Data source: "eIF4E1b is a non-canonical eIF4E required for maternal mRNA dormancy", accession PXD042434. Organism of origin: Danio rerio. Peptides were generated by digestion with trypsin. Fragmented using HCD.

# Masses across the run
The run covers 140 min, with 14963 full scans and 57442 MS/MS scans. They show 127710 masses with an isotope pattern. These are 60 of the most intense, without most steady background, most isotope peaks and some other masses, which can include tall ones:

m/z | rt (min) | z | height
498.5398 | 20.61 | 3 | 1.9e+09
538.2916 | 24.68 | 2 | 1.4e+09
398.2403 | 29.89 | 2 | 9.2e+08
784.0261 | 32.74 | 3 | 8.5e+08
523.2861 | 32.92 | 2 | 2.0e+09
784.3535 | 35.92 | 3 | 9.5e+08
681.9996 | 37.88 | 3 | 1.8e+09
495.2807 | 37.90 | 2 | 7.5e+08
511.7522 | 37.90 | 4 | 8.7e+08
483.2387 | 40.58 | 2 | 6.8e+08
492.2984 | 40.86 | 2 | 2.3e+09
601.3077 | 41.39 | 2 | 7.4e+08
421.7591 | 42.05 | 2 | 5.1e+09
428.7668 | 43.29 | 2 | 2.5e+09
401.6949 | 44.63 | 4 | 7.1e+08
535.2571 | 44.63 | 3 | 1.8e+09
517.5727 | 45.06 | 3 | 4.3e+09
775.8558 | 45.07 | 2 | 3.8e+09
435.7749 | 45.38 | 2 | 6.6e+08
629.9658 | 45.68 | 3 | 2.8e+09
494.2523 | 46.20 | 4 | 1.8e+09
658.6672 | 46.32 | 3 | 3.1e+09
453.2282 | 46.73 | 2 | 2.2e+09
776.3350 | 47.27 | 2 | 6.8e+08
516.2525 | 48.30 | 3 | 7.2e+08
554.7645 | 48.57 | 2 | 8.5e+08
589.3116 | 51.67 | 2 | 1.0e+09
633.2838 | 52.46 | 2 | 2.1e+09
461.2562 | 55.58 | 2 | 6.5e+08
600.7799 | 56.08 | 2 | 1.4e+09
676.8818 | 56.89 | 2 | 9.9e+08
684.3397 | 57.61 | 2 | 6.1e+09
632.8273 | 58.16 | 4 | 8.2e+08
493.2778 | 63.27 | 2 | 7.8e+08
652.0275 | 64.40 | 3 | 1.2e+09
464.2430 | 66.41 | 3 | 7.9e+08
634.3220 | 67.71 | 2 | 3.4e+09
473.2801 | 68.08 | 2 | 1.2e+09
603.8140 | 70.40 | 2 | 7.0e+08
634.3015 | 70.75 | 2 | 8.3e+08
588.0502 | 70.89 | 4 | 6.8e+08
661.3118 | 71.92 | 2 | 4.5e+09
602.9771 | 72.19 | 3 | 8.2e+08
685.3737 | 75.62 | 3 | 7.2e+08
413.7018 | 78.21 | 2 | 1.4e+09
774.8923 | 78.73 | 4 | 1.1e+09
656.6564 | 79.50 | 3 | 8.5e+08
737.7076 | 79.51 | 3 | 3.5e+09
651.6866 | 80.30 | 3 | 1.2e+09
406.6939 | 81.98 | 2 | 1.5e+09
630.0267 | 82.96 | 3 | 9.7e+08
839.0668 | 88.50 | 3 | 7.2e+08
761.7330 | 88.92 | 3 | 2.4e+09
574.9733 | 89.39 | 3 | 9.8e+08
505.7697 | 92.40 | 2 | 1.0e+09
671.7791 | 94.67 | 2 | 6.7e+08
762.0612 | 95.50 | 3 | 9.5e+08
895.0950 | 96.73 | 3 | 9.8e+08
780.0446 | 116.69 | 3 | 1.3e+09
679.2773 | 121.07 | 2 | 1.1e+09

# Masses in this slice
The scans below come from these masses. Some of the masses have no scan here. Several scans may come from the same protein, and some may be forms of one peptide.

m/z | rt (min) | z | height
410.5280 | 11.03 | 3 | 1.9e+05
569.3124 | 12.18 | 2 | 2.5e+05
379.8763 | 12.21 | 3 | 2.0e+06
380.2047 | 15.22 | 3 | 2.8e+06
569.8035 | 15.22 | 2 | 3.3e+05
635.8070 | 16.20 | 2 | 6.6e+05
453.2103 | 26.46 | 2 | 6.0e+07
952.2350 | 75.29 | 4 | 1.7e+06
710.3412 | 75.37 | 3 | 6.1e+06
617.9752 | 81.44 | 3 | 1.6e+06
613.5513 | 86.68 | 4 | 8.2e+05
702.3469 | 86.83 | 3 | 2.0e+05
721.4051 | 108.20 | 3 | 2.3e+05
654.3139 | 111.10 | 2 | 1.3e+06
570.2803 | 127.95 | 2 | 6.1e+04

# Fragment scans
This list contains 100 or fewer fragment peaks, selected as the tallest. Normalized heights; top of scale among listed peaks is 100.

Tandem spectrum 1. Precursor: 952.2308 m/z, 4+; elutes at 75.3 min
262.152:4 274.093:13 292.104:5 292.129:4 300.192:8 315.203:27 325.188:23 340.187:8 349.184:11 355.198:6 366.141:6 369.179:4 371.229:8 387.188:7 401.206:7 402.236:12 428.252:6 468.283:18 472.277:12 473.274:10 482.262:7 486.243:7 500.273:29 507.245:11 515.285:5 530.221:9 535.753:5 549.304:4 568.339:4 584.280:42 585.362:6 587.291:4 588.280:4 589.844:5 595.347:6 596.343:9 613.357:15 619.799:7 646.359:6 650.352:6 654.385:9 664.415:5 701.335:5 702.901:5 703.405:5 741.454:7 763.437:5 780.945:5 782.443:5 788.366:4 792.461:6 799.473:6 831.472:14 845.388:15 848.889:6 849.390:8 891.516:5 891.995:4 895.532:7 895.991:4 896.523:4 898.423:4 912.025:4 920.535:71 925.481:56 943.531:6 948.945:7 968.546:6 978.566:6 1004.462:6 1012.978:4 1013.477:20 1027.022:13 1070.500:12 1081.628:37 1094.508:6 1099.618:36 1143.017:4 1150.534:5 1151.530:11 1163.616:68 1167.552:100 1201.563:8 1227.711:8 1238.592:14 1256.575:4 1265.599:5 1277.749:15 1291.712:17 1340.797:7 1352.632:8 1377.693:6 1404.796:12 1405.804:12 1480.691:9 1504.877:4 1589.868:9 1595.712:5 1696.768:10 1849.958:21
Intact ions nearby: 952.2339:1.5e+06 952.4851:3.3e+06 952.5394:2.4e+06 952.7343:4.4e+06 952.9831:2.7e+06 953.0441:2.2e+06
Annotated peaks: no ion series assigned
Assignment: no reliable match
Part of the spectrum fits: IETGVLKPGM[Oxidation]VLTFSPAK/2 at m/z 952.53, with 315.20 -> y(3); 401.21 -> b(4); 402.24 -> y(4); 500.27 -> b(5); 549.30 -> y(5); 613.36 -> b(6); 650.35 -> y(6); 741.45 -> b(7); 763.44 -> y(7); 1163.62 -> y(11); 1291.71 -> y(12); 1404.80 -> y(13); 1589.87 -> b(15)

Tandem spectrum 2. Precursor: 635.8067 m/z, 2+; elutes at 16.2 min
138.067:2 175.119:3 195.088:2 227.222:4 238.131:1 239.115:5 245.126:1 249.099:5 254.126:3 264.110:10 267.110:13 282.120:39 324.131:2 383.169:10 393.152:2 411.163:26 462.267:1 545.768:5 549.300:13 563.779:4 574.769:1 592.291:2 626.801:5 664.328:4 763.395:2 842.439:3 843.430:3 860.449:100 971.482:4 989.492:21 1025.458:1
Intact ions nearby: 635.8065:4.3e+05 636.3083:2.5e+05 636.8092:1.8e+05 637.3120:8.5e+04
Annotated peaks: 175.12 -> y(1) +R; 462.27 -> y(4) +TVS; 549.30 -> y(5) +S; 664.33 -> y(6) +D; 763.40 -> y(7) +V; 860.45 -> y(8) +P; 989.49 -> y(9) +E; 563.78 -> y(10) 2+ +H; 592.29 -> y(11) 2+ +G; 282.12 -> b(3) +SGH; 411.16 -> b(4) +E; 245.13 -> y(2)-NH3; 842.44 -> y(8)-H2O; 843.43 -> y(8)-NH3; 971.48 -> y(9)-H2O; 264.11 -> b(3)-H2O; 393.15 -> b(4)-H2O; 254.13 -> a(3); 383.17 -> a(4); 626.80 -> precursor-H2O 2+; 195.09 -> int. GH; 239.12 -> int. HE-CO; 249.10 -> int. HE-H2O; 267.11 -> int. HE; 324.13 -> int. GHE
Assignment: SGHEPVDSTVSR (75%)

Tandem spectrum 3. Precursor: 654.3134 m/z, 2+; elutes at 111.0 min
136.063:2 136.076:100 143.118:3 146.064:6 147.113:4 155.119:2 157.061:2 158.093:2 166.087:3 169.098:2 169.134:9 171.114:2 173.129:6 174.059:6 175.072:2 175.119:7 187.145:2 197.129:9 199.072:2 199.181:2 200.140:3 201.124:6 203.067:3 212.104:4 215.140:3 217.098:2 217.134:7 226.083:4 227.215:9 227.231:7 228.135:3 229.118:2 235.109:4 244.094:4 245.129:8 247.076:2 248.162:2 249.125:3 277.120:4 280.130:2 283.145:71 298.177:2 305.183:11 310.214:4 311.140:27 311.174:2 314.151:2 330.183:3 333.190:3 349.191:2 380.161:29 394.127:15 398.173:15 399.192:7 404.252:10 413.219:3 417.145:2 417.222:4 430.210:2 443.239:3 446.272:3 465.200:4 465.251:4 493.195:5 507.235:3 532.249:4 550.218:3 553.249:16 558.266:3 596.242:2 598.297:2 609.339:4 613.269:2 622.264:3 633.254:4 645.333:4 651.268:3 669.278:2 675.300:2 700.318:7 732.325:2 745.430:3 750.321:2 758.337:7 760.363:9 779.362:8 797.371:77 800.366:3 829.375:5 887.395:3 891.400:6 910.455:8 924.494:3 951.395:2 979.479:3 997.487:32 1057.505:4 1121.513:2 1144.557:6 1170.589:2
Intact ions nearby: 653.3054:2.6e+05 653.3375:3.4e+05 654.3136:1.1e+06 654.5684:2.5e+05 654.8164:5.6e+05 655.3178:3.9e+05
Annotated peaks: 147.11 -> y(1) +K; 248.16 -> y(2) +T; 305.18 -> y(3) +G; 404.25 -> y(4) +V; 553.25 -> y(5) +C[+45.9877]; 700.32 -> y(6) +F; 797.37 -> y(7) +P; 399.19 -> y(7) 2+; 910.46 -> y(8) +L; 997.49 -> y(9) +S; 1144.56 -> y(10) +F; 311.14 -> b(2) +YF; 398.17 -> b(3) +S; 779.36 -> y(7)-H2O; 979.48 -> y(9)-H2O; 380.16 -> b(3)-H2O; 283.15 -> a(2); 173.13 -> int. SL-CO; 201.12 -> int. SL; 217.10 -> int. FS-H2O; 217.13 -> int. PF-CO; 235.11 -> int. FS; 245.13 -> int. PF; 298.18 -> int. SLP; 394.13 -> int. PFC[+45.9877]; 493.20 -> int. PFC[+45.9877]V; 550.22 -> int. PFC[+45.9877]VG; 651.27 -> int. PFC[+45.9877]VGT; 136.08 -> Y immonium
Assignment: YFSLPFC[+45.9877]VGTK (90%)
From: Transmembrane 9 superfamily member (tm9sf3, Q7ZV33)

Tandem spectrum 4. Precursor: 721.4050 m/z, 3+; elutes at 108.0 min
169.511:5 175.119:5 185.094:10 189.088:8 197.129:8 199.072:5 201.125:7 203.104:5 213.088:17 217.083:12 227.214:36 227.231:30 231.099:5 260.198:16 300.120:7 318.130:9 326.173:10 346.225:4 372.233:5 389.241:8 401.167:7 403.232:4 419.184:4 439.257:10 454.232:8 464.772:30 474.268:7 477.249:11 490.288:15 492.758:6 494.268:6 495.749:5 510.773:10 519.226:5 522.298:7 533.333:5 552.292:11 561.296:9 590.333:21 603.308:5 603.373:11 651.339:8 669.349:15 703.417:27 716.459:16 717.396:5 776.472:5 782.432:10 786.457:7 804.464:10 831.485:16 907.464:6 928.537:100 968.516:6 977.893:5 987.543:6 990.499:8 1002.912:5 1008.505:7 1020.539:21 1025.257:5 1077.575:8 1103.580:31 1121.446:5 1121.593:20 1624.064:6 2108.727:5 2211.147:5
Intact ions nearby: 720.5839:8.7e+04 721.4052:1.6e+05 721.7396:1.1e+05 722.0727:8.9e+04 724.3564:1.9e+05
Annotated peaks: 260.20 -> y(2) +IK; 389.24 -> y(3) +E; 490.29 -> y(4) +T; 603.37 -> y(5) +L; 716.46 -> y(6) +L; 831.49 -> y(7) +D; 928.54 -> y(8) +P; 464.77 -> y(8) 2+; 477.25 -> b(4); 590.33 -> b(5) +L; 703.42 -> b(6) +I; 804.46 -> b(7) +T; 1020.54 -> b(9) +TD; 510.77 -> b(9) 2+; 1121.59 -> b(10) +T; 561.30 -> b(10) 2+; 786.46 -> b(7)-H2O; 1103.58 -> b(10)-H2O; 552.29 -> b(10)-H2O 2+; 776.47 -> a(7); 185.09 -> int. PD-CO; 189.09 -> int. TD-CO; 199.07 -> int. TD-H2O; 203.10 -> int. TT; 213.09 -> int. PD; 217.08 -> int. TD; 231.10 -> int. TE; 300.12 -> int. TTD-H2O; 318.13 -> int. TTD; 326.17 -> int. LPD; 439.26 -> int. LPDL; 669.35 -> int. PDLLTE
Assignment: LPEHLITTDTLPDLLTEIK (99%)
From: Matrin 3-like 1.1 isoform X1 (matr3l1.1, A0AC58H6C7)

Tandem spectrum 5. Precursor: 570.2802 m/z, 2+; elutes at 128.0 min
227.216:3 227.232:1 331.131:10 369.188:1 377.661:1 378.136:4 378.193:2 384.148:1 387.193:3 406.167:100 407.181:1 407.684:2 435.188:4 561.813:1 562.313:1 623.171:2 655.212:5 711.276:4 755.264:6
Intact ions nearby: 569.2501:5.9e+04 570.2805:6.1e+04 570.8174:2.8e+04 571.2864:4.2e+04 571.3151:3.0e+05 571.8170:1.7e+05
Annotated peaks: no ion series assigned
Assignment: no confident match

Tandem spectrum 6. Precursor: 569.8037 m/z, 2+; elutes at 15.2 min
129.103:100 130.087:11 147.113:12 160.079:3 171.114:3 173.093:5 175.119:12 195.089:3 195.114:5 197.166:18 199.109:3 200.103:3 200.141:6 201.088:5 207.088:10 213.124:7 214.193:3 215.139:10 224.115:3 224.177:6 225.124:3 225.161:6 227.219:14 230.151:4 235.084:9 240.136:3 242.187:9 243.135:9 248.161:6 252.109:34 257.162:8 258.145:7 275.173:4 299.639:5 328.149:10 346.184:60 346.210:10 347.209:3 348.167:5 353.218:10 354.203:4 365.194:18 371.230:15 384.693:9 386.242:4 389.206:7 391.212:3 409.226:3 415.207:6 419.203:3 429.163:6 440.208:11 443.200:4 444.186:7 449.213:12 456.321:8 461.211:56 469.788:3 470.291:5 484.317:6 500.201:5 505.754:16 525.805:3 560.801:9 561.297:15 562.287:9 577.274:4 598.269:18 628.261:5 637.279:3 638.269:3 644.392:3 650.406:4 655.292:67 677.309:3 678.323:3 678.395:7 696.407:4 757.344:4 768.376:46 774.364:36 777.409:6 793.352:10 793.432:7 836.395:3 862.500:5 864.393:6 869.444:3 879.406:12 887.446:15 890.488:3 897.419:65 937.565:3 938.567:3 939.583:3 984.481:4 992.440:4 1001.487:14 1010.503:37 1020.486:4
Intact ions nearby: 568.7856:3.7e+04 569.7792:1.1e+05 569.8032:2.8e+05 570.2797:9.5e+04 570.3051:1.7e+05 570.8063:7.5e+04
Annotated peaks: 175.12 -> y(1) +R; 346.18 -> y(3) +GN; 461.21 -> y(4) +N[Deamidated]; 598.27 -> y(5) +H; 299.64 -> y(5) 2+; 655.29 -> y(6) +G; 328.15 -> y(6) 2+; 768.38 -> y(7) +I; 384.69 -> y(7) 2+; 897.42 -> y(8) +E; 449.21 -> y(8) 2+; 1010.50 -> y(9) +L; 505.75 -> y(9) 2+; 242.19 -> b(2) +KL; 371.23 -> b(3) +E; 484.32 -> b(4) +I; 678.40 -> b(6) +GH; 443.20 -> y(4)-H2O; 444.19 -> y(4)-NH3; 638.27 -> y(6)-NH3; 879.41 -> y(8)-H2O; 440.21 -> y(8)-H2O 2+; 224.18 -> b(2)-H2O; 225.16 -> b(2)-NH3; 353.22 -> b(3)-H2O; 354.20 -> b(3)-NH3; 214.19 -> a(2); 456.32 -> a(4); 560.80 -> precursor-H2O 2+; 171.11 -> int. IG; 195.09 -> int. GH; 215.14 -> int. LE-CO; 225.12 -> int. LE-H2O; 243.14 -> int. LE
Assignment: KLEIGHN[Deamidated]GNR (99%)
From: Transmembrane 9 superfamily member (tm9sf3, Q7ZV33)

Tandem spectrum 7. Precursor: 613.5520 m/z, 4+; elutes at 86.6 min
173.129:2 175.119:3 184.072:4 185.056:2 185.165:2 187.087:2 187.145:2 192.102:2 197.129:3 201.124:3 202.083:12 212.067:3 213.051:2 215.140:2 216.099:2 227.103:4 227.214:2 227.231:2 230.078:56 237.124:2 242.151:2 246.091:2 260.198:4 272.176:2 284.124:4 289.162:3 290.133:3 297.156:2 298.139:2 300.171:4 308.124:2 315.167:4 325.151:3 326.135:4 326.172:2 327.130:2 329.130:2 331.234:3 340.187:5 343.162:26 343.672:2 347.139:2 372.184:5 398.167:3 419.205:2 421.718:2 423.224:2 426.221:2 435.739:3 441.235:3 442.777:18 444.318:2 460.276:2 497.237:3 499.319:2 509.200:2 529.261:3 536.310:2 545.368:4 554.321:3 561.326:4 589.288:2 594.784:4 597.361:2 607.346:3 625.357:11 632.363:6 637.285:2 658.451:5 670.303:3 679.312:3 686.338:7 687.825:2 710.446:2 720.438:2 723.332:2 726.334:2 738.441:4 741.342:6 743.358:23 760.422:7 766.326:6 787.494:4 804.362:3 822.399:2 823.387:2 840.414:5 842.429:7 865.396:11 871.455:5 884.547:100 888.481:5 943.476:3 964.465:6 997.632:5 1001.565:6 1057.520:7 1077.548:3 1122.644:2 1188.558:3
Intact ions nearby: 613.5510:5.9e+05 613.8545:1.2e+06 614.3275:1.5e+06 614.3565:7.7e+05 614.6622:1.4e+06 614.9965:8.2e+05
Annotated peaks: 175.12 -> y(1) +R; 289.16 -> y(2) +N; 426.22 -> y(3) +H; 589.29 -> y(4) +Y; 686.34 -> y(5) +P; 343.67 -> y(5) 2+; 743.36 -> y(6) +G; 372.18 -> y(6) 2+; 842.43 -> y(7) +V; 421.72 -> y(7) 2+; 943.48 -> y(8) +T; 315.17 -> y(8) 3+; 1057.52 -> y(9) +N; 529.26 -> y(9) 2+; 1188.56 -> y(10) +M; 594.78 -> y(10) 2+; 687.83 -> y(11) 2+ +W; 637.29 -> b(5); 766.33 -> b(6) +E; 865.40 -> b(7) +V; 964.47 -> b(8) +V; 1077.55 -> b(9) +L; 726.33 -> y(6)-NH3; 679.31 -> y(11)-NH3 2+; 237.12 -> a(2); 329.13 -> int. MNT-H2O; 347.14 -> int. MNT
Assignment: YTDKEEVVLWMNTVGPYHNR (99%)
From: Transmembrane 9 superfamily member (tm9sf3, Q7ZV33)
Likely co-fragmented peptide: LTEPDNAVIQQATAELK/3 at m/z 614.33, with 215.14 -> b(2); 260.20 -> y(2); 441.24 -> b(4); 460.28 -> y(4); 561.33 -> y(5); 632.36 -> y(6); 670.30 -> b(6); 741.34 -> b(7); 760.42 -> y(7); 840.41 -> b(8); 888.48 -> y(8); 1001.57 -> y(9)

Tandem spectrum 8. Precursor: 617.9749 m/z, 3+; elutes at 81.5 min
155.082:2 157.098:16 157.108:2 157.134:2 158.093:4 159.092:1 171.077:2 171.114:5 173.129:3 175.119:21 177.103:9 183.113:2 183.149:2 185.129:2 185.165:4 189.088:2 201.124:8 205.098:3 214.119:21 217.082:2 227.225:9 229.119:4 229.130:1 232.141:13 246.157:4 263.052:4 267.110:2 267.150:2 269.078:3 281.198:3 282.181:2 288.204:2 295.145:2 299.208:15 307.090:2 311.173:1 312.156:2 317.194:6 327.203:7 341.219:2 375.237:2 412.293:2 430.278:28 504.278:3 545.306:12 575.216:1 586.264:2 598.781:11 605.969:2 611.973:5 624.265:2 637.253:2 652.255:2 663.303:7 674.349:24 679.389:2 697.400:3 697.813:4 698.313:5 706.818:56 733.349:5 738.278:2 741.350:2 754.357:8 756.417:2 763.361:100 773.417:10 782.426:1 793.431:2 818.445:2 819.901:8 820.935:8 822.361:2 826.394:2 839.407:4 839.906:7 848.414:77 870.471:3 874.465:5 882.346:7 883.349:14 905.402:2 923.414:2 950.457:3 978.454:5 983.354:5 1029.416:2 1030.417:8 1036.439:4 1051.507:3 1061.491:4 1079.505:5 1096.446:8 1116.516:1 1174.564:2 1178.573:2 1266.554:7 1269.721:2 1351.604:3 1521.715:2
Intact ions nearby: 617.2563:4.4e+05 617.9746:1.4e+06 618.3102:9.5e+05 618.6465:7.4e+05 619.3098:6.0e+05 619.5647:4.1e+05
Annotated peaks: no ion series assigned
Assignment: no confident match

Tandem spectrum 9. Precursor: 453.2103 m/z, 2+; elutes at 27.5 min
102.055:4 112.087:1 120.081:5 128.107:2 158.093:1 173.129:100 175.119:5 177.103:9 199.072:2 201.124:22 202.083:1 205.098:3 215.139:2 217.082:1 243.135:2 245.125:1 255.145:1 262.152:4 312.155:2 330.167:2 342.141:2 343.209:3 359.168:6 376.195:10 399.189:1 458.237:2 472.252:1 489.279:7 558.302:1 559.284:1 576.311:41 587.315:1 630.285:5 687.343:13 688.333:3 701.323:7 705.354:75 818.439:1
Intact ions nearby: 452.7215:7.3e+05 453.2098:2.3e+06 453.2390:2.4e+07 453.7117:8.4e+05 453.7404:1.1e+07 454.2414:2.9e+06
Annotated peaks: no ion series assigned
Assignment: unassigned
Part of the spectrum fits: SLESINSR/2 at m/z 453.24, with 175.12 -> y(1); 201.12 -> b(2); 262.15 -> y(2); 330.17 -> b(3); 376.20 -> y(3); 489.28 -> y(4); 576.31 -> y(5); 705.35 -> y(6); 818.44 -> y(7)

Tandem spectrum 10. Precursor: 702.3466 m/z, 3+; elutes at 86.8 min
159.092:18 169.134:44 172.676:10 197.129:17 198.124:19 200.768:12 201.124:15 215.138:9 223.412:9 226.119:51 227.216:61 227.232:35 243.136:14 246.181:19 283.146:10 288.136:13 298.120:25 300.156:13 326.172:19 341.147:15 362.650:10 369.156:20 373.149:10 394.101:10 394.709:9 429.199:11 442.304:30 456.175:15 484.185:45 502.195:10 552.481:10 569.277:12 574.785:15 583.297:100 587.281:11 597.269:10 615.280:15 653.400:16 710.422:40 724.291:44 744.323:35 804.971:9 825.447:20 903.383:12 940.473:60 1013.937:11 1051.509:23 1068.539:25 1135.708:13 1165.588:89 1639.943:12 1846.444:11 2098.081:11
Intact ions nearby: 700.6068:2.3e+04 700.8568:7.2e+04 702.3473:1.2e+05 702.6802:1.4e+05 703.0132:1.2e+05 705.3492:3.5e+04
Annotated peaks: 246.18 -> y(2) +VK; 442.30 -> y(4) +PV; 653.40 -> y(6) +PN; 710.42 -> y(7) +G; 825.45 -> y(8) +D; 940.47 -> y(9) +D; 1068.54 -> y(10) +Q; 1165.59 -> y(11) +P; 583.30 -> y(11) 2+; 502.20 -> b(4); 615.28 -> b(5) +L; 744.32 -> b(6) +E; 1051.51 -> y(10)-NH3; 574.79 -> y(11)-NH3 2+; 298.12 -> b(2)-H2O; 369.16 -> b(3)-H2O; 484.19 -> b(4)-H2O; 597.27 -> b(5)-H2O; 288.14 -> a(2); 587.28 -> a(5); 169.13 -> int. PV-CO; 197.13 -> int. PV; 198.12 -> int. PQ-CO; 215.14 -> int. LE-CO; 226.12 -> int. PQ; 243.14 -> int. LE; 300.16 -> int. ADL; 326.17 -> int. EPV; 341.15 -> int. PQD; 373.15 -> int. WAD; 429.20 -> int. ADLE; 456.18 -> int. PQDD; 159.09 -> W immonium
Assignment: EWADLEPVPQDDGPNPVVK (99%)
From: Protein farnesyltransferase/geranylgeranyltransferase type-1 subunit alpha (fnta, A1L1V1)

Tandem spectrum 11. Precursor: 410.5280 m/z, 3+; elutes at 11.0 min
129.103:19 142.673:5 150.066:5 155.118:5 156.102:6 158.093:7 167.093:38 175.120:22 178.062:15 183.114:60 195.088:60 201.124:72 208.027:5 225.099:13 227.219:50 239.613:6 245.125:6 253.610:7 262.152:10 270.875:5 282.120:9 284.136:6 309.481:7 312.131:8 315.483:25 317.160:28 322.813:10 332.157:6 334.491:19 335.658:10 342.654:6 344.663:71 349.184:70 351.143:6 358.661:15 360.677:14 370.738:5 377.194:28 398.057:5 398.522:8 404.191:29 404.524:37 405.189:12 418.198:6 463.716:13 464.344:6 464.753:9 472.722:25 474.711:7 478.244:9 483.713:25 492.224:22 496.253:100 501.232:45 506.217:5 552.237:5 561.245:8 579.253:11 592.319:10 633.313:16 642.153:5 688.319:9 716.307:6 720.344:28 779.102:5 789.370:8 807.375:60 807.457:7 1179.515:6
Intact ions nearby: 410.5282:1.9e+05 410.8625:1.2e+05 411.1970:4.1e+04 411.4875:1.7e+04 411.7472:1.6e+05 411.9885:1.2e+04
Annotated peaks: 175.12 -> y(1) +R; 262.15 -> y(2) +S; 349.18 -> y(3) +S; 496.25 -> y(4) +F; 633.31 -> y(5) +H; 317.16 -> y(5) 2+; 720.34 -> y(6) +S; 360.68 -> y(6) 2+; 807.38 -> y(7) +S; 404.19 -> y(7) 2+; 472.72 -> y(8) 2+ +H; 315.48 -> y(8) 3+; 501.23 -> y(9) 2+ +G; 334.49 -> y(9) 3+; 158.09 -> y(1)-NH3; 245.13 -> y(2)-NH3; 332.16 -> y(3)-NH3; 478.24 -> y(4)-H2O; 789.37 -> y(7)-H2O; 463.72 -> y(8)-H2O 2+; 405.19 -> b(4)-H2O; 492.22 -> b(5)-H2O; 579.25 -> b(6)-H2O; 716.31 -> b(7)-H2O; 358.66 -> b(7)-H2O 2+; 201.12 -> a(2); 404.52 -> precursor-H2O 3+; 167.09 -> int. GH-CO; 195.09 -> int. GH; 225.10 -> int. HS; 282.12 -> int. GHS; 312.13 -> int. HSS
Assignment: EVGHSSHFSSR (99%)
From: Matrin 3-like 1.1 isoform X1 (matr3l1.1, A0AC58H6C7)

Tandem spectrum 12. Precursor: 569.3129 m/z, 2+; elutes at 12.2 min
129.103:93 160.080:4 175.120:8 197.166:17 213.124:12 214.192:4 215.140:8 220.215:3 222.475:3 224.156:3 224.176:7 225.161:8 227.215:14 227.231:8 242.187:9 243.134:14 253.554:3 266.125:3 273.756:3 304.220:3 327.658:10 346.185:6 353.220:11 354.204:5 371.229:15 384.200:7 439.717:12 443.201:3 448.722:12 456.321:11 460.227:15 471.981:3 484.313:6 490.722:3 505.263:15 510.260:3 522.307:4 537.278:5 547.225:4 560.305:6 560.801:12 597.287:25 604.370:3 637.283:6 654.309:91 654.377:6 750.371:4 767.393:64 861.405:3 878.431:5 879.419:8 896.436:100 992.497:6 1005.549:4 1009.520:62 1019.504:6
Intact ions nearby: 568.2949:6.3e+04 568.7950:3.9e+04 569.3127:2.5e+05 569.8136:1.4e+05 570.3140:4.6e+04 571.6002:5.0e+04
Against scan 6, the neutral mass is about 0.98 Da lighter. Shared peaks include scan 6's b(2), b(3), b(4), y(1) and y(3). Moved by the same mass, divided by the ion's charge: that scan's y(4) to 460.23, y(5) to 597.29, y(6) to 654.31, y(6) 2+ to 327.66, y(7) to 767.39.
Annotated peaks: 175.12 -> y(1) +R; 346.19 -> y(3) +GN; 460.23 -> y(4) +N; 597.29 -> y(5) +H; 654.31 -> y(6) +G; 327.66 -> y(6) 2+; 767.39 -> y(7) +I; 384.20 -> y(7) 2+; 896.44 -> y(8) +E; 448.72 -> y(8) 2+; 1009.52 -> y(9) +L; 505.26 -> y(9) 2+; 242.19 -> b(2) +KL; 371.23 -> b(3) +E; 484.31 -> b(4) +I; 443.20 -> y(4)-NH3; 637.28 -> y(6)-NH3; 750.37 -> y(7)-NH3; 878.43 -> y(8)-H2O; 439.72 -> y(8)-H2O 2+; 992.50 -> y(9)-NH3; 224.18 -> b(2)-H2O; 225.16 -> b(2)-NH3; 353.22 -> b(3)-H2O; 354.20 -> b(3)-NH3; 214.19 -> a(2); 456.32 -> a(4); 560.31 -> precursor-H2O 2+; 560.80 -> precursor-NH3 2+; 215.14 -> int. LE-CO; 243.13 -> int. LE
Assignment: KLEIGHNGNR (99%)
From: Transmembrane 9 superfamily member (tm9sf3, Q7ZV33)

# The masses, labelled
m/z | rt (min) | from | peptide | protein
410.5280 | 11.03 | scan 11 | EVGHSSHFSSR | matr3l1.1
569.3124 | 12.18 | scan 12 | KLEIGHNGNR | tm9sf3
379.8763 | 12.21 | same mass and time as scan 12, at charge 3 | KLEIGHNGNR | tm9sf3
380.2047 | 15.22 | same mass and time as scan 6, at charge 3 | KLEIGHN[Deamidated]GNR | tm9sf3
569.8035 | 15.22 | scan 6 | KLEIGHN[Deamidated]GNR | tm9sf3
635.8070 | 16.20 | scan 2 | SGHEPVDSTVSR (uncertain) | -
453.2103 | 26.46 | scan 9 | unknown | -
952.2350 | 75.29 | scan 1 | unknown | -
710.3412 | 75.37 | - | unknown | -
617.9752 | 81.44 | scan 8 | unknown | -
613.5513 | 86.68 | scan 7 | YTDKEEVVLWMNTVGPYHNR | tm9sf3
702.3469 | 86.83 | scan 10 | EWADLEPVPQDDGPNPVVK | fnta
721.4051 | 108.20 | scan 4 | LPEHLITTDTLPDLLTEIK | matr3l1.1
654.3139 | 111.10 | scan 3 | YFSLPFC[+45.9877]VGTK | tm9sf3
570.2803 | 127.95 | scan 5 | unknown | -

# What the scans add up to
- Scans 3, 6, 7 and 12: 3 peptides of Transmembrane 9 superfamily member (tm9sf3, Q7ZV33). These scans cover residues 32-51, 57-67 and 157-166 of its 586 residues.
- Scans 4 and 11: 2 peptides of Matrin 3-like 1.1 isoform X1 (matr3l1.1, A0AC58H6C7). These scans cover residues 73-91 and 199-209 of its 1253 residues.